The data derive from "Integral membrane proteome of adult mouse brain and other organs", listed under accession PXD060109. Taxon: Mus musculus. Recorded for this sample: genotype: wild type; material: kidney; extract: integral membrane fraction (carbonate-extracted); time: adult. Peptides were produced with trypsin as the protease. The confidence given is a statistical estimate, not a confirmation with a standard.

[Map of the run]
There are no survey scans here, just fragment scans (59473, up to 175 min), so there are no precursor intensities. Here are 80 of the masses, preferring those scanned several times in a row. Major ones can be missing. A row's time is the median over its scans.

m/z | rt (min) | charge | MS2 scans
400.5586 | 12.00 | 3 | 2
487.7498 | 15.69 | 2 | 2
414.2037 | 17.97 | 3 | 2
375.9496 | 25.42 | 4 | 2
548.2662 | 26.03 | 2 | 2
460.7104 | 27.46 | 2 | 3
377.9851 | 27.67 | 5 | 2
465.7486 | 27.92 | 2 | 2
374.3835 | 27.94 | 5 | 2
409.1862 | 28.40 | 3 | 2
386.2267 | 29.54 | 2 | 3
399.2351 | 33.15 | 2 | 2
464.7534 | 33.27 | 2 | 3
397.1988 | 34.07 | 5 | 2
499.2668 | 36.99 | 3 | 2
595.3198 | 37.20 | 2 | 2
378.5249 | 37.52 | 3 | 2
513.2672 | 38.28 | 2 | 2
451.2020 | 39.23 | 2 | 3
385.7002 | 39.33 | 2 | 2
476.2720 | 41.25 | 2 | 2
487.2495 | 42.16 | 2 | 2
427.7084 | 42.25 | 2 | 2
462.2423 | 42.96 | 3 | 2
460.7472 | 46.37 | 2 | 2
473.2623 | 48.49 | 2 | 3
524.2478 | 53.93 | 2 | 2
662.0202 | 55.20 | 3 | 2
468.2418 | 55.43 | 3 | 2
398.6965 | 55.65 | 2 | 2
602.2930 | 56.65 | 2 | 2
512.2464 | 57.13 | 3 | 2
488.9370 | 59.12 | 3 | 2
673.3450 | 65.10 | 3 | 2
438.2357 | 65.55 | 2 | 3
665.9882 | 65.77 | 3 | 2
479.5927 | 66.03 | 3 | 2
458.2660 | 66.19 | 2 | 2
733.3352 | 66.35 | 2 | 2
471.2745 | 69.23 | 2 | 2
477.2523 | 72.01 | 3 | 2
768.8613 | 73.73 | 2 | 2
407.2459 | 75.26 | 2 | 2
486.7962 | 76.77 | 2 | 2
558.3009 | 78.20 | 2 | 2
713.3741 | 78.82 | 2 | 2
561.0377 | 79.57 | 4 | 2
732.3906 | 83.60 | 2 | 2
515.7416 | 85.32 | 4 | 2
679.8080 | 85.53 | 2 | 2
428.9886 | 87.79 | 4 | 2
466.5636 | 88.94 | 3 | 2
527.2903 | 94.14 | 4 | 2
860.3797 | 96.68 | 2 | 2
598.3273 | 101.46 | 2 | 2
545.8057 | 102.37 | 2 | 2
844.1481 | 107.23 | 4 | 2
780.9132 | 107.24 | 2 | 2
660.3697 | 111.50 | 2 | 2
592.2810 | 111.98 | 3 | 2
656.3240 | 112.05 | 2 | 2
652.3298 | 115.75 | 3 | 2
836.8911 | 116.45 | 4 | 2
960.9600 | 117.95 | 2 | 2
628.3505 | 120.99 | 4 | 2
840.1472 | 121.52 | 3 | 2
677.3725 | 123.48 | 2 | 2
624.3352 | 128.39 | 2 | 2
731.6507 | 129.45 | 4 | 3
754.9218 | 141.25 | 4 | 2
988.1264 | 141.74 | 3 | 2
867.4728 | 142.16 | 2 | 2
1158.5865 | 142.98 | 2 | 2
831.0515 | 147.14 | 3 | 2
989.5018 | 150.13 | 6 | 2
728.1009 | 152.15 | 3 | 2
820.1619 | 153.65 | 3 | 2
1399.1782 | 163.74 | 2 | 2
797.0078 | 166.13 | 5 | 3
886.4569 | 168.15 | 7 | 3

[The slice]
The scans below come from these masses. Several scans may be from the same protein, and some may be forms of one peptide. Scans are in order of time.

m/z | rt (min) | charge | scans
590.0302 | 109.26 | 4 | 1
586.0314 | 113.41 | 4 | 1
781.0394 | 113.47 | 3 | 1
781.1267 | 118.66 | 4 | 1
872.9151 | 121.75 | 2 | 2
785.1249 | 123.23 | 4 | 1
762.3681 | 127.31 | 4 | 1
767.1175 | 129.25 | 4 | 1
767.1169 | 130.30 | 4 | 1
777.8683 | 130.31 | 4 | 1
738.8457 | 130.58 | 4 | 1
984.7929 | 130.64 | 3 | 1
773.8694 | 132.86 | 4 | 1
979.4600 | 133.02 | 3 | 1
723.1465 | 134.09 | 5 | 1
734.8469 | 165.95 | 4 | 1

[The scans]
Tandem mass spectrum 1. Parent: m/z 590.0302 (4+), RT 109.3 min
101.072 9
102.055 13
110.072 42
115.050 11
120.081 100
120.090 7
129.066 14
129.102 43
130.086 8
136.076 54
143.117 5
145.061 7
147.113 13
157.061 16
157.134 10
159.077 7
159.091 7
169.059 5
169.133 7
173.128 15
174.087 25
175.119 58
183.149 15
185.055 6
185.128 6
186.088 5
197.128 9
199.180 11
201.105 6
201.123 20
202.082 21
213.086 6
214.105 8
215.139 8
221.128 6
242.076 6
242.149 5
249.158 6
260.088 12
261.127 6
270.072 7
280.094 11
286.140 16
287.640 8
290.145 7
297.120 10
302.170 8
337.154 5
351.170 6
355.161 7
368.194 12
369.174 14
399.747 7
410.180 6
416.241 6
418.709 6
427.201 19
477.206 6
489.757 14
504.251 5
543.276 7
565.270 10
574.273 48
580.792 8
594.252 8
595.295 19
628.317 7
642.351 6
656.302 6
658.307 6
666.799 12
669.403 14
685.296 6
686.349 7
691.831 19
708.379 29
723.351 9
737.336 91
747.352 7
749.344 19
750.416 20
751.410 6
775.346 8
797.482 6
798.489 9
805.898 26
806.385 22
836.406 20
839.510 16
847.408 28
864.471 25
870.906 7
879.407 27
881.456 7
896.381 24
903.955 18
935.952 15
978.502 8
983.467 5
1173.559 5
Candidate: NSGDLLM[Oxidation]IDRENFVYFHDR [99%]
What each peak is: 102.055 = imm E, 110.072 = imm H, 120.081 = imm F, 136.076 = imm Y, 145.061 = internal-SG, 174.087 = a2, 175.119 = y1, 185.055 = b2-NH3, 202.082 = b2, 214.105 = y3++, 242.076 = b3-NH3, 260.088 = internal-SGD, 261.127 = internal-LM[Oxidation], 286.140 = internal-GDL, 287.640 = y4++, 290.145 = y2, 369.174 = y5++, 410.180 = y3-NH3, 418.709 = y6++, 427.201 = y3, 574.273 = y4, 691.831 = y10++, 737.336 = y5, 749.344 = y11++, 805.898 = y12++, 836.406 = y6, 847.408 = y13-CH4SO++, 870.906 = y13-NH3++, 879.407 = y13++, 903.955 = y14-CH4SO++, 935.952 = y14++, 983.467 = y7

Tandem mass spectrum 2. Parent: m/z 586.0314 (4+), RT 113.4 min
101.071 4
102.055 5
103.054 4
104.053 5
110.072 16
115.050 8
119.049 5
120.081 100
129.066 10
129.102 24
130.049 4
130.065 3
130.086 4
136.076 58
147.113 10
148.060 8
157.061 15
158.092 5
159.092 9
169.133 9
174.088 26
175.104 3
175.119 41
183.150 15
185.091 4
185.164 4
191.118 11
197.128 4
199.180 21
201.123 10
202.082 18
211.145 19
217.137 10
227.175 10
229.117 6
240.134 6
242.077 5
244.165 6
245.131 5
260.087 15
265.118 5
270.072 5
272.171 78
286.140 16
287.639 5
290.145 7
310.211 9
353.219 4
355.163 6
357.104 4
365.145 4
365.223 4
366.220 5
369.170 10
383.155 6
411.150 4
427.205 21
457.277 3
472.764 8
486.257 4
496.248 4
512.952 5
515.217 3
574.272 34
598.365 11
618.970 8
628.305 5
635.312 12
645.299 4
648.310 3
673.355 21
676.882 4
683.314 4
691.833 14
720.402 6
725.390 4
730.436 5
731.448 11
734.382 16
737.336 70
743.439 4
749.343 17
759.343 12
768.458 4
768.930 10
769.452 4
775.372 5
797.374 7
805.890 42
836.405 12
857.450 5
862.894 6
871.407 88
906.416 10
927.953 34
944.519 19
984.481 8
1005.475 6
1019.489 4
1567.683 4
Compared with scan 1, this peptide measures about 16.00 Da lighter. Recurring here: scan 1's y4, y4++, y5, y5++, y6, y10++, y11++ and y12++. Moved by the same mass, divided by the ion's charge: scan 1's y13++ to 871.407, y14++ to 927.953.
Candidate: NSGDLLMIDRENFVYFHDR [99%]
What each peak is: 102.055 = imm E, 104.053 = imm M, 110.072 = imm H, 120.081 = imm F, 136.076 = imm Y, 158.092 = y1-NH3, 174.088 = a2, 175.119 = y1, 199.180 = internal-LL-CO, 201.123 = internal-DL-CO, 202.082 = b2, 217.137 = internal-LM-CO, 227.175 = internal-LL, 229.117 = internal-DL, 242.077 = b3-NH3, 245.131 = internal-LM, 260.087 = internal-SGD, 286.140 = internal-GDL, 287.639 = y4++, 290.145 = y2, 357.104 = b4-NH3, 369.170 = y5++, 427.205 = y3, 515.217 = internal-DREN, 574.272 = y4, 618.970 = y14+++, 683.314 = y10-NH3++, 691.833 = y10++, 737.336 = y5, 749.343 = y11++, 797.374 = y12-NH3++, 805.890 = y12++, 836.405 = y6, 862.894 = y13-NH3++, 871.407 = y13++, 927.953 = y14++, 984.481 = y15++

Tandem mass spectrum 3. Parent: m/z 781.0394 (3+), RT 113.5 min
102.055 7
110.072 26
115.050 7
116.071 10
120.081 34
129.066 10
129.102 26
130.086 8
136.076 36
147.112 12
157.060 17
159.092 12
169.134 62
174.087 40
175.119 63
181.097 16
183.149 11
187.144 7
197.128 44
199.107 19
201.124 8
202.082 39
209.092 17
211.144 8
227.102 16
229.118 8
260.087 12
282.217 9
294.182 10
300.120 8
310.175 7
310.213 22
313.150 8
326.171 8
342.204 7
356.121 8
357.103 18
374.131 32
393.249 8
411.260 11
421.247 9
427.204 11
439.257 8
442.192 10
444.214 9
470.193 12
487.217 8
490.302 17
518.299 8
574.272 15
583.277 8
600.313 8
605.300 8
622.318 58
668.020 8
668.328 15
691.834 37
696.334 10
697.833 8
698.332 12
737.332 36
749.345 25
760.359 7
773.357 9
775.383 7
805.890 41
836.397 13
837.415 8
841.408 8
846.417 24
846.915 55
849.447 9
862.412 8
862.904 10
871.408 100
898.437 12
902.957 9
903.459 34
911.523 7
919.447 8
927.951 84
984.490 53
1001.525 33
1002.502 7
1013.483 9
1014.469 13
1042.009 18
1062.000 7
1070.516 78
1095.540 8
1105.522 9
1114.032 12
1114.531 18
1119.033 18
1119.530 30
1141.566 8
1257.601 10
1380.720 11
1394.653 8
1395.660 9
The same neutral mass as scan 2, at another charge and at about the same time. Shared peaks include scan 2's y5, y6, y10++, y11++, y12++, y13++, y14++ and y15++.
Candidate: NSGDLLMIDRENFVYFHDR [99%]
What each peak is: 102.055 = imm E, 110.072 = imm H, 120.081 = imm F, 136.076 = imm Y, 174.087 = a2, 175.119 = y1, 201.124 = internal-DL-CO, 202.082 = b2, 229.118 = internal-DL, 260.087 = internal-SGD, 342.204 = internal-DLL, 356.121 = b4-H2O, 357.103 = b4-NH3, 374.131 = b4, 427.204 = y3, 487.217 = b5, 574.272 = y4, 583.277 = b6-NH3, 691.834 = y10++, 737.332 = y5, 749.345 = y11++, 805.890 = y12++, 836.397 = y6, 871.408 = y13++, 927.951 = y14++, 984.490 = y15++, 1042.009 = y16++, 1062.000 = y17-NH3++, 1070.516 = y17++, 1105.522 = y18-NH3++, 1114.032 = y18++, 1114.531 = y18++ isotope

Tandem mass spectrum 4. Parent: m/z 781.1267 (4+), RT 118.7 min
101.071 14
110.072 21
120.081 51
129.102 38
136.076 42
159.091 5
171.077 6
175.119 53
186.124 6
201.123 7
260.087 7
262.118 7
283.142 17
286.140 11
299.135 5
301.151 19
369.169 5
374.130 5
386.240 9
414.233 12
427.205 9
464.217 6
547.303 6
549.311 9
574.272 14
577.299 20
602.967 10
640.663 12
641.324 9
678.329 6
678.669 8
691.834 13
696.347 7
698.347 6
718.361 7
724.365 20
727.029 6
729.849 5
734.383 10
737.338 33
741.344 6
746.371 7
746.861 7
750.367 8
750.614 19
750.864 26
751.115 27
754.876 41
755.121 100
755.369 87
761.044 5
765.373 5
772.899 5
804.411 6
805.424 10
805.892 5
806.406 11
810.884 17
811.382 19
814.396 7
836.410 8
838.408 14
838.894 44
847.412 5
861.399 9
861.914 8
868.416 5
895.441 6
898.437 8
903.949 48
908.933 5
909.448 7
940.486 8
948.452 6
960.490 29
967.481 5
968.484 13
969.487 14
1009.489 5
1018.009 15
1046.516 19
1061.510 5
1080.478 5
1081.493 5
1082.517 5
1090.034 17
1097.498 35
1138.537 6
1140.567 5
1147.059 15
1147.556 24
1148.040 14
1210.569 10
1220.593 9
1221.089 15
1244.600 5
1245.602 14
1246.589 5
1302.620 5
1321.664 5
Candidate: no peptide assigned

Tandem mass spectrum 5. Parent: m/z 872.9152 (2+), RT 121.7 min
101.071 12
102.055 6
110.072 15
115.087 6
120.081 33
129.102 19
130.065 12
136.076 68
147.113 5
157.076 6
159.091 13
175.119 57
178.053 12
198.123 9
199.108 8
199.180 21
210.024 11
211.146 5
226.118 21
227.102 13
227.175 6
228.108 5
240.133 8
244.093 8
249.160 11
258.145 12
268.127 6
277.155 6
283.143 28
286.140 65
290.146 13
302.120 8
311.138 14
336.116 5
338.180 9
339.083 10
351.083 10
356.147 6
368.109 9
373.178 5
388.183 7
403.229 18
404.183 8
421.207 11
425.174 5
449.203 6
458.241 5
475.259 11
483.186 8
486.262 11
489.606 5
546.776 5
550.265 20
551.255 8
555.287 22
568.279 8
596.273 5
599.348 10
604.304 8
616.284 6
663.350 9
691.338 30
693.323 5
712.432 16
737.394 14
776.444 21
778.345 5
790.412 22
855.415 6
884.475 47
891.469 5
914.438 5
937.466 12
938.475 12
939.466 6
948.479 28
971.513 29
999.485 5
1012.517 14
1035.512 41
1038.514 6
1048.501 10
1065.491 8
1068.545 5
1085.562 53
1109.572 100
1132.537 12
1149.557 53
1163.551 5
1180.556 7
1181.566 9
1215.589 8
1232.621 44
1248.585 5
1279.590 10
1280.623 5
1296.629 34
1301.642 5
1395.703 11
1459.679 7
Candidate: GDIYFNSGDLLM[Oxidation]IDR [99%]
What each peak is: 120.081 = imm F, 136.076 = imm Y, 175.119 = y1, 258.145 = a3, 268.127 = b3-H2O, 286.140 = b3, 290.146 = y2, 403.229 = y3, 421.207 = a4, 449.203 = b4, 550.265 = y4, 568.279 = a5, 596.273 = b5, 599.348 = y5-CH4SO, 663.350 = y5, 712.432 = y6-CH4SO, 891.469 = y7, 948.479 = y8, 971.513 = y9-CH4SO, 1035.512 = y9, 1085.562 = y10-CH4SO, 1132.537 = y10-NH3, 1149.557 = y10, 1232.621 = y11-CH4SO, 1279.590 = y11-NH3, 1296.629 = y11, 1459.679 = y12

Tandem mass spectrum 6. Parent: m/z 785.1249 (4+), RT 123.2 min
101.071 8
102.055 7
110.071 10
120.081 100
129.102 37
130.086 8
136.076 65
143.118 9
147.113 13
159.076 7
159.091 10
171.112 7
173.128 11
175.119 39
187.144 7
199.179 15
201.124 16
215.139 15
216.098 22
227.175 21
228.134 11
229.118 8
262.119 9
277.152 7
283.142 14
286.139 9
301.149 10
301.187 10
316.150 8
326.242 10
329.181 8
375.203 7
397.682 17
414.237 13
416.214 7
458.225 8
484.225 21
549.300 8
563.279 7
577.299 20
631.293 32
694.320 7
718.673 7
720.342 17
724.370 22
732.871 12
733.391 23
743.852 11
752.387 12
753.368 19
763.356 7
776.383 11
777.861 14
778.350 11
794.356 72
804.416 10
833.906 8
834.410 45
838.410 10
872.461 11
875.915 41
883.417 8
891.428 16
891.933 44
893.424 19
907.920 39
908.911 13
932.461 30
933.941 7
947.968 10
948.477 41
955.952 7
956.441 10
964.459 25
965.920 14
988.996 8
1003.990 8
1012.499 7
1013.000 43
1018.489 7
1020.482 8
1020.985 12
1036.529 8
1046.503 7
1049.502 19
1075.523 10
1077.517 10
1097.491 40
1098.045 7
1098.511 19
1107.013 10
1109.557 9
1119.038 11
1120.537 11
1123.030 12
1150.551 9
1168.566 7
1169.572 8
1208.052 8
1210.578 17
Candidate: KGDIYFNSGDLLM[Oxidation]IDRENFVYFH[Carbamidomethyl]DR [60%]; KGDIYFNSGDLLM[Oxidation]IDRENFVYFHD[Carbamidomethyl]R [10%]
What each peak is, taking the likeliest candidate: 102.055 = imm E, 110.071 = imm H, 120.081 = imm F, 136.076 = imm Y, 175.119 = y1, 199.179 = internal-LL-CO, 201.124 = internal-DI-CO, 227.175 = internal-LL, 229.118 = internal-DI, 262.119 = internal-FN, 277.152 = internal-IY, 283.142 = b3-H2O, 286.139 = internal-GDI, 301.149 = b3, 316.150 = y4++, 397.682 = y5++, 414.237 = b4, 484.225 = y3, 549.300 = a5, 577.299 = b5, 631.293 = y4, 720.342 = y10++, 724.370 = b6, 777.861 = y11++, 794.356 = y5, 834.410 = y12++, 838.410 = b7, 875.915 = y13-CH4SO++, 893.424 = y6, 907.920 = y13++, 932.461 = y14-CH4SO++, 955.952 = y14-NH3++, 964.459 = y14++, 988.996 = y15-CH4SO++, 1012.499 = y15-NH3++, 1020.985 = y15++, 1046.503 = parent+++, 1049.502 = b18++, 1097.491 = b10, 1098.511 = y17-NH3++, 1107.013 = y17++, 1123.030 = b19++, 1150.551 = y18++, 1210.578 = b11

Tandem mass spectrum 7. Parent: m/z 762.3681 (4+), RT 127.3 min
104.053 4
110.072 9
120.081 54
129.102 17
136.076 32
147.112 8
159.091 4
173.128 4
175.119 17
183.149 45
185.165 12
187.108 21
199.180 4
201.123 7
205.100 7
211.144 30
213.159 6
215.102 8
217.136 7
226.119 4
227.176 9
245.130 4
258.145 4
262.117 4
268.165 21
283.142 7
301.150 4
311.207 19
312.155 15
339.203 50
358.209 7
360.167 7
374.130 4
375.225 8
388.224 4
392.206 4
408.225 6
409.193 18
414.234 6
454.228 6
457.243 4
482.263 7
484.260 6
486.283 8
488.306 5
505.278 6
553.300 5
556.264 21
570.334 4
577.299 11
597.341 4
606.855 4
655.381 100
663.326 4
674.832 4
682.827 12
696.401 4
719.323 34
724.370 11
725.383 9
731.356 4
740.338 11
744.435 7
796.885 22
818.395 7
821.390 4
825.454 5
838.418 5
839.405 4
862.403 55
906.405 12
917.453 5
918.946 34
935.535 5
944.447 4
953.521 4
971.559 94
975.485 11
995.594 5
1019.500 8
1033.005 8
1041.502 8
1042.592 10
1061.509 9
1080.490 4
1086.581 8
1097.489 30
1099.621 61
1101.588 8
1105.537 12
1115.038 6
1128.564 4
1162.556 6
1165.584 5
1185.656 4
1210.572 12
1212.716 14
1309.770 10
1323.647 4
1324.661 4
Candidate: KGDIYFNSGDLLMIDRENFVYFHD[Dehydrated]R [90%]
What each peak is: 104.053 = imm M, 110.072 = imm H, 120.081 = imm F, 136.076 = imm Y, 175.119 = y1, 205.100 = y3++, 283.142 = b3-H2O, 301.150 = b3, 360.167 = y5++, 374.130 = internal-NSGD, 409.193 = y3, 414.234 = b4, 556.264 = y4, 577.299 = b5, 682.827 = y10++, 719.323 = y5, 724.370 = b6, 740.338 = y11++, 796.885 = y12++, 818.395 = y6, 821.390 = b7-NH3, 838.418 = b7, 862.403 = y13++, 918.946 = y14++, 975.485 = y15++, 1033.005 = y16++, 1041.502 = b18++, 1061.509 = y17++, 1097.489 = b10, 1115.038 = b19++, 1210.572 = b11, 1323.647 = b12, 1324.661 = b12 isotope

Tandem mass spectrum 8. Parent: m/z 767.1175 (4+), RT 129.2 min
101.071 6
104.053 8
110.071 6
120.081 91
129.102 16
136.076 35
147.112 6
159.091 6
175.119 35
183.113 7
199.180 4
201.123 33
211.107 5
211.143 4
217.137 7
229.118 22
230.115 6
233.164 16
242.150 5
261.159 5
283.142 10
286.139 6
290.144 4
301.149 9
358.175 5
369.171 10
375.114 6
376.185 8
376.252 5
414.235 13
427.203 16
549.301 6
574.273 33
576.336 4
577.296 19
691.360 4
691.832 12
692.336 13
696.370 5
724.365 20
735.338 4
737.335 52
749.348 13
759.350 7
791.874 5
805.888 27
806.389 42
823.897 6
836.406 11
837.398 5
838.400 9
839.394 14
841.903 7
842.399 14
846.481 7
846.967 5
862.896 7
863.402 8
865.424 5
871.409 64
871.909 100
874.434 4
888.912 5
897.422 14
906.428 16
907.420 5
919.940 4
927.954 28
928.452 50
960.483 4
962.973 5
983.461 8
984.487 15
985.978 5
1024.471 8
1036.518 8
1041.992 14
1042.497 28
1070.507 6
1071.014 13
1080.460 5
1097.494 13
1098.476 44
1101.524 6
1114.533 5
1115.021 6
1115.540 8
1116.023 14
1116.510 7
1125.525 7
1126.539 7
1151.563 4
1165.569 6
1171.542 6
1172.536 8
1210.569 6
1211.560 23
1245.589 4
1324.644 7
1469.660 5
Candidate: unknown

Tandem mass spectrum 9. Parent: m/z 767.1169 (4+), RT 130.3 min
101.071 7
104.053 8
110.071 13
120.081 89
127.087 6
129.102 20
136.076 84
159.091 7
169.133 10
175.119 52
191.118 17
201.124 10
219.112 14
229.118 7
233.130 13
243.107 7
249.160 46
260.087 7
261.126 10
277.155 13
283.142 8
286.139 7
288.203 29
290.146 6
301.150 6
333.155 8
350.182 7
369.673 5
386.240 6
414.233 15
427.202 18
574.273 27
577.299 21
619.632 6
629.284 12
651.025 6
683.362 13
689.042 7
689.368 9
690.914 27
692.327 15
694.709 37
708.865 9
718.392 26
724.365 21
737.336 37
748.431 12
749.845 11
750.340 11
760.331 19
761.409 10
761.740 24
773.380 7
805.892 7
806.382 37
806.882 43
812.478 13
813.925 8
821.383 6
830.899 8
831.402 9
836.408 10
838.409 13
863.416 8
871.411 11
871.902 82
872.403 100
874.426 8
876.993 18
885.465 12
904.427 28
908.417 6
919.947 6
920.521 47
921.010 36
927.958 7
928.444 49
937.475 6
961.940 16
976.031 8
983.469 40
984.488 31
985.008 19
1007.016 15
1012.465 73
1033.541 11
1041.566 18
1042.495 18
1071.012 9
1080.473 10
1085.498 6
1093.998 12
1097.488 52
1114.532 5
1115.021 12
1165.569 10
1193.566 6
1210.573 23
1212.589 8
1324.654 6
Compared with scan 7, the neutral mass is about 19.00 Da heavier. Shared peaks include that scan's b3, b4, b5, b6, b7, b10, b11 and y1. Shifted by that mass, divided by the ion's charge: that scan's y10++ to 692.327, y11++ to 749.845, y12++ to 806.382, y13++ to 871.902, y14++ to 928.444.
Candidate: KGDIYFNSGDLLMIDREN[Deamidated]FVYFHDR [98%]
What each peak is: 104.053 = imm M, 110.071 = imm H, 120.081 = imm F, 136.076 = imm Y, 175.119 = y1, 201.124 = internal-DI-CO, 229.118 = internal-DI, 249.160 = internal-IY-CO, 260.087 = internal-SGD, 277.155 = internal-IY, 283.142 = b3-H2O, 286.139 = internal-GDI, 290.146 = y2, 301.150 = b3, 386.240 = a4, 414.233 = b4, 427.202 = y3, 574.273 = y4, 577.299 = b5, 692.327 = y10++, 724.365 = b6, 737.336 = y5, 749.845 = y11++, 750.340 = y11++ isotope, 806.382 = y12++, 806.882 = y12++ isotope, 821.383 = b7-NH3, 831.402 = b21+++, 836.408 = y6, 838.409 = b7, 871.902 = y13++, 872.403 = y13++ isotope, 908.417 = b8-NH3, 928.444 = y14++, 983.469 = y7, 984.488 = b17++, 1042.495 = y16++, 1071.012 = y17++, 1080.473 = b10-NH3, 1097.488 = b10, 1114.532 = y18++, 1210.573 = b11

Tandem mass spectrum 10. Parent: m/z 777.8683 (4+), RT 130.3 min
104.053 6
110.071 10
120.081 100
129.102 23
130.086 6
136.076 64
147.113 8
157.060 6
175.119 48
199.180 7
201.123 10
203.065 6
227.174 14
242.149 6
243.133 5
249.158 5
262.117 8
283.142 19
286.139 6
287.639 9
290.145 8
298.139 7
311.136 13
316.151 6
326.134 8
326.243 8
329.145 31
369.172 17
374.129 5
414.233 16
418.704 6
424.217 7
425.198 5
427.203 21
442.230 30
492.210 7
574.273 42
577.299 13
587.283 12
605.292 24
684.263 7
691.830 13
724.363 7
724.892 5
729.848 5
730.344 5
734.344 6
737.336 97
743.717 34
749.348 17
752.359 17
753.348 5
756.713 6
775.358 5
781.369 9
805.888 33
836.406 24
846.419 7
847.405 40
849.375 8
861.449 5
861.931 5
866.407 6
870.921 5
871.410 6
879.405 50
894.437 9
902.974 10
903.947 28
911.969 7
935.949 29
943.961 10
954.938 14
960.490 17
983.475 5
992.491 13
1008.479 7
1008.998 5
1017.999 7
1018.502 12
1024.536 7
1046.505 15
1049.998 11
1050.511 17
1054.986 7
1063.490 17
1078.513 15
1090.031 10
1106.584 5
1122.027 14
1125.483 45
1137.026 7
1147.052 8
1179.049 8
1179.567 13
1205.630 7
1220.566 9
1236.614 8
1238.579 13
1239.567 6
Against scan 1, the neutral mass is about 751.35 Da heavier. Recurring here: scan 1's y6, y6++, y7, y10++, y11++, y12++, y13++ and y14++.
Candidate: [Formyl]-KGDIYFNSGDLLM[Oxidation]IDRENFVYFHDR [85%]
What each peak is: 104.053 = imm M, 110.071 = imm H, 120.081 = imm F, 129.102 = a1, 136.076 = imm Y, 175.119 = y1, 199.180 = internal-LL-CO, 227.174 = internal-LL, 262.117 = internal-FN, 286.139 = internal-GDI, 287.639 = y4++, 290.145 = y2, 311.136 = b3-H2O, 329.145 = b3, 369.172 = y5++, 374.129 = internal-NSGD, 414.233 = a4, 418.704 = y6++, 424.217 = b4-H2O, 425.198 = b4-NH3, 427.203 = y3, 442.230 = b4, 574.273 = y4, 577.299 = a5, 587.283 = b5-H2O, 605.292 = b5, 691.830 = y10++, 724.363 = a6, 734.344 = b6-H2O, 737.336 = y5, 749.348 = y11++, 752.359 = b6, 805.888 = y12++, 836.406 = y6, 847.405 = y13-CH4SO++, 849.375 = b7-NH3, 866.407 = b7, 879.405 = y13++, 903.947 = y14-CH4SO++, 935.949 = y14++, 960.490 = y15-CH4SO++, 983.475 = y7, 992.491 = y15++, 1017.999 = y16-CH4SO++, 1018.502 = y16-CH4SO++ isotope, 1049.998 = y16++, 1054.986 = b18-NH3++, 1063.490 = b18++, 1078.513 = y17++, 1090.031 = y18-CH4SO++, 1122.027 = y18++, 1125.483 = b10, 1137.026 = b19++, 1147.052 = y19-CH4SO++, 1179.049 = y19++, 1220.566 = b11-H2O, 1238.579 = b11

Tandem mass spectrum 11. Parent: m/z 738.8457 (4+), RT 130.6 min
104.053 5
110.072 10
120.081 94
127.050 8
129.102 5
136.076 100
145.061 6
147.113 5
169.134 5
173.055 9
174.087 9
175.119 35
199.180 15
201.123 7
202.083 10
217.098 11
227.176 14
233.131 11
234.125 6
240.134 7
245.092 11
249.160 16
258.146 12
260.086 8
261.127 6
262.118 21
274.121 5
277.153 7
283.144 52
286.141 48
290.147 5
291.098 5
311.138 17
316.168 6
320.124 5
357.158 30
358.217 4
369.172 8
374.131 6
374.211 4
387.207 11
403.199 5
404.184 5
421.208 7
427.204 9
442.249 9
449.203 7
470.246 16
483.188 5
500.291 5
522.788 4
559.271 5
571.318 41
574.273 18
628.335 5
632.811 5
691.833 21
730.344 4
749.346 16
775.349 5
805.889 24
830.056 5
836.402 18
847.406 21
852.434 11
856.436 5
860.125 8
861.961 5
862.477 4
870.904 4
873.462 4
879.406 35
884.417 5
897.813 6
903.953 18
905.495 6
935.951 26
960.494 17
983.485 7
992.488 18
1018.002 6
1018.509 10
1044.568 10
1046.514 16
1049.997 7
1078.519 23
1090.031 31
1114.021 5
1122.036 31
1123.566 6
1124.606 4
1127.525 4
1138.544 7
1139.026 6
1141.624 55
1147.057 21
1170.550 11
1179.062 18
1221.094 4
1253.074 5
Against scan 1, this peptide measures about 595.26 Da heavier. The peaks in common include scan 1's y5++, y6, y7, y10++, y11++, y12++, y13++ and y14++.
Candidate: GDIYFNSGDLLM[Oxidation]IDRENFVYFHDR [99%]
What each peak is: 104.053 = imm M, 110.072 = imm H, 120.081 = imm F, 136.076 = imm Y, 145.061 = a2, 173.055 = b2, 174.087 = internal-NS-CO, 175.119 = y1, 199.180 = internal-LL-CO, 202.083 = internal-NS, 227.176 = internal-LL, 233.131 = internal-LM[Oxidation]-CO, 234.125 = internal-FN-CO, 249.160 = internal-IY-CO, 258.146 = a3, 260.086 = internal-SGD, 261.127 = internal-LM[Oxidation], 262.118 = internal-FN, 277.153 = internal-IY, 283.144 = internal-YF-CO, 286.141 = b3, 290.147 = y2, 311.138 = internal-YF, 369.172 = y5++, 374.131 = internal-NSGD, 374.211 = internal-LLM[Oxidation], 421.208 = a4, 427.204 = y3, 449.203 = b4, 574.273 = y4, 691.833 = y10++, 749.346 = y11++, 805.889 = y12++, 836.402 = y6, 847.406 = y13-CH4SO++, 870.904 = y13-NH3++, 879.406 = y13++, 903.953 = y14-CH4SO++, 935.951 = y14++, 960.494 = y15-CH4SO++, 983.485 = y7, 992.488 = y15++, 1018.002 = y16-CH4SO++, 1018.509 = y16-CH4SO++ isotope, 1046.514 = y17-CH4SO++, 1049.997 = y16++, 1078.519 = y17++, 1090.031 = y18-CH4SO++, 1122.036 = y18++, 1147.057 = y19-CH4SO++, 1170.550 = y19-NH3++, 1179.062 = y19++

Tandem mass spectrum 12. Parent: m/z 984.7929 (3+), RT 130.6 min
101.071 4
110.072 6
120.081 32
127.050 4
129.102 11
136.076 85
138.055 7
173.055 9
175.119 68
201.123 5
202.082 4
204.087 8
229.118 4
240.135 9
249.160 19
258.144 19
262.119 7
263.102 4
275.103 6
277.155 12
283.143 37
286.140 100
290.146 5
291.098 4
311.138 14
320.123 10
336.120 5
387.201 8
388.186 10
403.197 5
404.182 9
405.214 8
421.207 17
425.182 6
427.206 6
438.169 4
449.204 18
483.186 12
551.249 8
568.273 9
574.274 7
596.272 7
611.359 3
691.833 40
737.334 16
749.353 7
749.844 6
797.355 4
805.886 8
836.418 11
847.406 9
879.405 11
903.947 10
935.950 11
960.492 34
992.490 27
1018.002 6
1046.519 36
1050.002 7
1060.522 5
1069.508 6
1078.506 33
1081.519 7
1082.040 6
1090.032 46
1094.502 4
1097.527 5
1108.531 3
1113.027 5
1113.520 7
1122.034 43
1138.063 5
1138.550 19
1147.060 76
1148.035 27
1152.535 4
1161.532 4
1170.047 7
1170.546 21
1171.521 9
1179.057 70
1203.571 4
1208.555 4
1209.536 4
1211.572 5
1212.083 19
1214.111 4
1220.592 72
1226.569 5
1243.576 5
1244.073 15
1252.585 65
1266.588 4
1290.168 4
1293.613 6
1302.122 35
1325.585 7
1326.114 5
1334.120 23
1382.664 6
Same neutral mass as scan 11, in a different charge state and at about the same time. Recurring here: that scan's y12++, y13++, y14++, y15++, y16++, y17++, y18++ and y19++.
Candidate: GDIYFNSGDLLM[Oxidation]IDRENFVYFHDR [99%]
What each peak is: 110.072 = imm H, 120.081 = imm F, 136.076 = imm Y, 173.055 = b2, 175.119 = y1, 201.123 = internal-DI-CO, 202.082 = internal-NS, 229.118 = internal-DI, 249.160 = internal-IY-CO, 258.144 = a3, 262.119 = internal-FN, 277.155 = internal-IY, 283.143 = internal-YF-CO, 286.140 = b3, 290.146 = y2, 311.138 = internal-YF, 421.207 = a4, 425.182 = internal-YFN, 427.206 = y3, 449.204 = b4, 568.273 = a5, 574.274 = y4, 596.272 = b5, 691.833 = y10++, 737.334 = y5, 749.353 = y11++, 797.355 = b7, 805.886 = y12++, 836.418 = y6, 847.406 = y13-CH4SO++, 879.405 = y13++, 903.947 = y14-CH4SO++, 935.950 = y14++, 960.492 = y15-CH4SO++, 992.490 = y15++, 1018.002 = y16-CH4SO++, 1046.519 = y17-CH4SO++, 1050.002 = y16++, 1069.508 = y17-H2O++, 1078.506 = y17++, 1090.032 = y18-CH4SO++, 1097.527 = y8, 1108.531 = b19++, 1113.027 = y18-H2O++, 1113.520 = y18-NH3++, 1122.034 = y18++, 1147.060 = y19-CH4SO++, 1170.047 = y19-H2O++, 1170.546 = y19-NH3++, 1179.057 = y19++, 1208.555 = y9-H2O, 1209.536 = y9-NH3, 1220.592 = y20-CH4SO++, 1226.569 = y9, 1243.576 = y20-H2O++, 1244.073 = y20-NH3++, 1252.585 = y20++, 1302.122 = y21-CH4SO++, 1325.585 = b12-NH3, 1334.120 = y21++, 1382.664 = y10

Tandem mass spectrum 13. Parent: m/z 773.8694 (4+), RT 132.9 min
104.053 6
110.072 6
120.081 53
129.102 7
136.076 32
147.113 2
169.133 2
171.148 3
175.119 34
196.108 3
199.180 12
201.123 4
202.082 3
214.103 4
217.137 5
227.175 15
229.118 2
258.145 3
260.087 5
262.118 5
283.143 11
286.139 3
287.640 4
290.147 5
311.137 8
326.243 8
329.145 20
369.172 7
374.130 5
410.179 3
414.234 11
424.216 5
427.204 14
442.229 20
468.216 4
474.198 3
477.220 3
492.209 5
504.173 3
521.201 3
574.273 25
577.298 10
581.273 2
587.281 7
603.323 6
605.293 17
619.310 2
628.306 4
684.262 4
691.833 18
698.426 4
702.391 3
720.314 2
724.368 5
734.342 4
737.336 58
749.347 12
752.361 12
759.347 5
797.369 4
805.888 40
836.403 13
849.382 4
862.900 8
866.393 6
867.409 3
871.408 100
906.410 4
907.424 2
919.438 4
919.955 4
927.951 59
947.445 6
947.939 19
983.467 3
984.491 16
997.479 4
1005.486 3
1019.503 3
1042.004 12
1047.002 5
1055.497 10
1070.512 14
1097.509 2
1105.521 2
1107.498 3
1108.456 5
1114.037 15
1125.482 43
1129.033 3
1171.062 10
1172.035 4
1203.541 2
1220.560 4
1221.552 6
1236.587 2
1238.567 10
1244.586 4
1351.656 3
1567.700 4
Compared with scan 10, this peptide measures about 16.00 Da lighter. Recurring here: that scan's y4++, y5, y5++, y6, y7, y10++, y11++ and y12++. Moved by the same mass, divided by the ion's charge: scan 10's b18++ to 1055.497, b19++ to 1129.033, y13++ to 871.408, y14++ to 927.951, y15++ to 984.491.
Candidate: [Formyl]-KGDIYFNSGDLLMIDRENFVYFHDR [85%]
What each peak is: 104.053 = imm M, 110.072 = imm H, 120.081 = imm F, 129.102 = a1, 136.076 = imm Y, 175.119 = y1, 196.108 = b2-H2O, 199.180 = internal-LL-CO, 201.123 = internal-DI-CO, 202.082 = internal-NS, 214.103 = y3++, 227.175 = internal-LL, 229.118 = internal-DI, 260.087 = internal-SGD, 262.118 = internal-FN, 286.139 = internal-GDI, 287.640 = y4++, 290.147 = y2, 311.137 = b3-H2O, 329.145 = b3, 369.172 = y5++, 374.130 = internal-NSGD, 410.179 = y3-NH3, 414.234 = a4, 424.216 = b4-H2O, 427.204 = y3, 442.229 = b4, 468.216 = b8-H2O++, 477.220 = b8++, 574.273 = y4, 577.298 = a5, 581.273 = y13+++, 587.281 = b5-H2O, 605.293 = b5, 691.833 = y10++, 720.314 = y5-NH3, 724.368 = a6, 734.342 = b6-H2O, 737.336 = y5, 749.347 = y11++, 752.361 = b6, 797.369 = y12-NH3++, 805.888 = y12++, 836.403 = y6, 849.382 = b7-NH3, 862.900 = y13-NH3++, 871.408 = y13++, 919.438 = y14-NH3++, 927.951 = y14++, 983.467 = y7, 984.491 = y15++, 1042.004 = y16++, 1055.497 = b18++, 1070.512 = y17++, 1097.509 = y8, 1105.521 = y18-NH3++, 1108.456 = b10-NH3, 1114.037 = y18++, 1125.482 = b10, 1129.033 = b19++, 1171.062 = y19++, 1220.560 = b11-H2O, 1221.552 = b11-NH3, 1238.567 = b11, 1244.586 = y20++, 1351.656 = b12

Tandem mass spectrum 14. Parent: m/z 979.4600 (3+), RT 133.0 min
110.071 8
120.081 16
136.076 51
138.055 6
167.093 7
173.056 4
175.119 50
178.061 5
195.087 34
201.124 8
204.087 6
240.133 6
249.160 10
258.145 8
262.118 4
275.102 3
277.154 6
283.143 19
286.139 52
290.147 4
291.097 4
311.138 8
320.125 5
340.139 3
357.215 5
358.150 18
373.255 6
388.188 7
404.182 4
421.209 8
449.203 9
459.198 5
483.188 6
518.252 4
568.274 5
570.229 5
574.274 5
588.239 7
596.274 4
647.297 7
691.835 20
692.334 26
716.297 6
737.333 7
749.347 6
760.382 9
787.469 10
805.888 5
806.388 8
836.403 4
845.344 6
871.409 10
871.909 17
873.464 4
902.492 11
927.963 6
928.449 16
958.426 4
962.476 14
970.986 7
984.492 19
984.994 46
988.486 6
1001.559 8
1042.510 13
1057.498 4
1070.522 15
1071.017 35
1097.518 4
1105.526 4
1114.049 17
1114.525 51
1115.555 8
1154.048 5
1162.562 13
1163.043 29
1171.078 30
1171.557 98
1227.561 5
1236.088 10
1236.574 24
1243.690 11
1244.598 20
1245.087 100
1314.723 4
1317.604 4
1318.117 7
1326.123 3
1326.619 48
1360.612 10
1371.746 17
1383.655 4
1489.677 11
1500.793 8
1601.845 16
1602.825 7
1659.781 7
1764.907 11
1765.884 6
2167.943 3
Relative to scan 11, this peptide measures about 16.00 Da lighter. Recurring here: that scan's b4, y1, y2, y4, y6, y10++, y11++ and y12++. Shifted by that mass, divided by the ion's charge: that scan's y13++ to 871.409, y14++ to 927.963, y15++ to 984.492, y17++ to 1070.522, y18++ to 1114.049.
Candidate: GDIYFNSGDLLMIDRENFVYFHDR [99%]
What each peak is: 110.071 = imm H, 120.081 = imm F, 136.076 = imm Y, 173.056 = b2, 175.119 = y1, 258.145 = a3, 286.139 = b3, 290.147 = y2, 421.209 = a4, 449.203 = b4, 568.274 = a5, 574.274 = y4, 596.274 = b5, 691.835 = y10++, 692.334 = y10++ isotope, 737.333 = y5, 749.347 = y11++, 805.888 = y12++, 806.388 = y12++ isotope, 836.403 = y6, 871.409 = y13++, 871.909 = y13++ isotope, 927.963 = y14++, 984.492 = y15++, 1070.522 = y17++, 1071.017 = y17++ isotope, 1097.518 = y8, 1105.526 = y18-NH3++, 1114.049 = y18++, 1162.562 = y19-NH3++, 1236.088 = y20-NH3++, 1244.598 = y20++, 1317.604 = y21-NH3++, 1318.117 = y21-NH3++ isotope, 1326.123 = y21++, 1326.619 = b12
Another precursor seems to contribute: GHYTEGAELVDSVLDVVR, charge 2, m/z 979.99; its peaks: 195.087 = b2, 358.150 = b3, 373.255 = y3, 459.198 = b4, 588.239 = b5, 716.297 = b7, 787.469 = y7, 845.344 = b8, 902.492 = y8, 958.426 = b9, 1001.559 = y9, 1057.498 = b10, 1243.690 = y11, 1314.723 = y12, 1371.746 = y13, 1500.793 = y14, 1601.845 = y15, 1764.907 = y16

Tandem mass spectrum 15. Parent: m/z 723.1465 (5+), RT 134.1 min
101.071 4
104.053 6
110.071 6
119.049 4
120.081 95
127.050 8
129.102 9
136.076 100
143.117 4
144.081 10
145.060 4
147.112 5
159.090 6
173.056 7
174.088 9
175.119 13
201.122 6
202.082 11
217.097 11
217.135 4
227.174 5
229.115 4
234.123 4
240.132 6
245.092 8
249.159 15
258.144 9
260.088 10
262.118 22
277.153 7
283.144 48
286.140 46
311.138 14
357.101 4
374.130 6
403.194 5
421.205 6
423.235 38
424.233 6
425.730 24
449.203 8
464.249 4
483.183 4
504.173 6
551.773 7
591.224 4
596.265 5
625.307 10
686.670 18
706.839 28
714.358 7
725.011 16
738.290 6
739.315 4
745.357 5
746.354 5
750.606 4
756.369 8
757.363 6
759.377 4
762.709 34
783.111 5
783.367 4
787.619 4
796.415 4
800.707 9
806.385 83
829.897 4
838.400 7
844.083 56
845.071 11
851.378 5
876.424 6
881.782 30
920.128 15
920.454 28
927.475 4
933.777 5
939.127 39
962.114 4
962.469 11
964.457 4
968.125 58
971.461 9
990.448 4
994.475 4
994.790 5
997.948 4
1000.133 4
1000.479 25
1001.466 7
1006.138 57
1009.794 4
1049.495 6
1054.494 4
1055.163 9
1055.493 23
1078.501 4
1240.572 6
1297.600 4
Relative to scan 14, the neutral mass is about 675.34 Da heavier. Recurring here: scan 14's b2, b3, b4, b5 and y1.
Candidate: GDIYFNSGDLLMIDRENFVYFHDRVGDTFR [99%]
What each peak is: 104.053 = imm M, 110.071 = imm H, 120.081 = imm F, 136.076 = imm Y, 145.060 = a2, 173.056 = b2, 174.088 = internal-NS-CO, 175.119 = y1, 202.082 = internal-NS, 227.174 = internal-LL, 234.123 = internal-FN-CO, 249.159 = internal-IY-CO, 258.144 = a3, 260.088 = internal-SGD, 262.118 = internal-FN, 277.153 = internal-IY, 283.144 = internal-YF-CO, 286.140 = b3, 311.138 = internal-YF, 374.130 = internal-NSGD, 421.205 = a4, 423.235 = y3, 425.730 = y7++, 449.203 = b4, 551.773 = y9++, 596.265 = b5, 625.307 = y10++, 686.670 = y16+++, 706.839 = y11++, 725.011 = y17+++, 756.369 = y12++, 762.709 = y18+++, 806.385 = y19+++, 844.083 = y20+++, 881.782 = y21+++, 939.127 = y23+++, 1055.163 = y26+++, 1055.493 = y26+++ isotope, 1078.501 = y17-NH3++

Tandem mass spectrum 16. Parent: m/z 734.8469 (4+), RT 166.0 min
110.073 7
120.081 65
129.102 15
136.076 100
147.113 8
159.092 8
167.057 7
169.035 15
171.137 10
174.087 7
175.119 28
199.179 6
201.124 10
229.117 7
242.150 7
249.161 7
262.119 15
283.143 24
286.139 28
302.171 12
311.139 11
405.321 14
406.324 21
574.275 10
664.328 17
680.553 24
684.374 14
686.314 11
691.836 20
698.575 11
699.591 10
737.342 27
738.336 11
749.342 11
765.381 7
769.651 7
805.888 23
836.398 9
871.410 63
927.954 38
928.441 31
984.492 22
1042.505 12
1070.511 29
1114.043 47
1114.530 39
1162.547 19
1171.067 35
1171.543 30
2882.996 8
The same neutral mass as scan 14, in a different charge state, but 33 min later. The peaks in common include scan 14's y10++, y11++, y12++, y13++, y14++, y15++, y17++ and y18++.
Candidate: GDIYFNSGDLLMIDRENFVYFHDR [99%]
What each peak is: 110.073 = imm H, 120.081 = imm F, 136.076 = imm Y, 175.119 = y1, 201.124 = internal-DI-CO, 229.117 = internal-DI, 262.119 = internal-FN, 283.143 = internal-YF-CO, 286.139 = b3, 311.139 = internal-YF, 574.275 = y4, 691.836 = y10++, 737.342 = y5, 749.342 = y11++, 805.888 = y12++, 836.398 = y6, 871.410 = y13++, 927.954 = y14++, 984.492 = y15++, 1070.511 = y17++, 1114.043 = y18++, 1162.547 = y19-NH3++, 1171.067 = y19++

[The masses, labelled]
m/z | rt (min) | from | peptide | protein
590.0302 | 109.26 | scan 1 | NSGDLLM[Oxidation]IDRENFVYFHDR | Slc27a2
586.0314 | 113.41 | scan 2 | NSGDLLMIDRENFVYFHDR | Slc27a2
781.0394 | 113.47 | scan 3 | NSGDLLMIDRENFVYFHDR | Slc27a2
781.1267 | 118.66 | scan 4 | unknown | -
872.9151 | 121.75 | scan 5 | GDIYFNSGDLLM[Oxidation]IDR | Slc27a2
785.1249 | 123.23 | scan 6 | KGDIYFNSGDLLM[Oxidation]IDRENFVYFH[Carbamidomethyl]DR (uncertain) | Slc27a2, if the peptide is right
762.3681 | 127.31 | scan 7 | KGDIYFNSGDLLMIDRENFVYFHD[Dehydrated]R | Slc27a2
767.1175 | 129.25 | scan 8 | unknown | -
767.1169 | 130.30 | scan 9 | KGDIYFNSGDLLMIDREN[Deamidated]FVYFHDR | Slc27a2
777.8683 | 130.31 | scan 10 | [Formyl]-KGDIYFNSGDLLM[Oxidation]IDRENFVYFHDR | Slc27a2
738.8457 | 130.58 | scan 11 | GDIYFNSGDLLM[Oxidation]IDRENFVYFHDR | Slc27a2
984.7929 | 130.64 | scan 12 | GDIYFNSGDLLM[Oxidation]IDRENFVYFHDR | Slc27a2
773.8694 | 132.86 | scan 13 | [Formyl]-KGDIYFNSGDLLMIDRENFVYFHDR | Slc27a2
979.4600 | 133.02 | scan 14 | GDIYFNSGDLLMIDRENFVYFHDR | Slc27a2
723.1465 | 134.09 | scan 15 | GDIYFNSGDLLMIDRENFVYFHDRVGDTFR | Slc27a2
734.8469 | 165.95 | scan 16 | GDIYFNSGDLLMIDRENFVYFHDR | Slc27a2

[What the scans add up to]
- Scans 1, 2, 3, 5, 7, 9, 10, 11, 12, 13, 14, 15 and 16: 5 peptides of Long-chain fatty acid transport protein 2 (Slc27a2, O35488). These scans cover residues 456-486 of its 620 residues. Scan 6 may belong here too.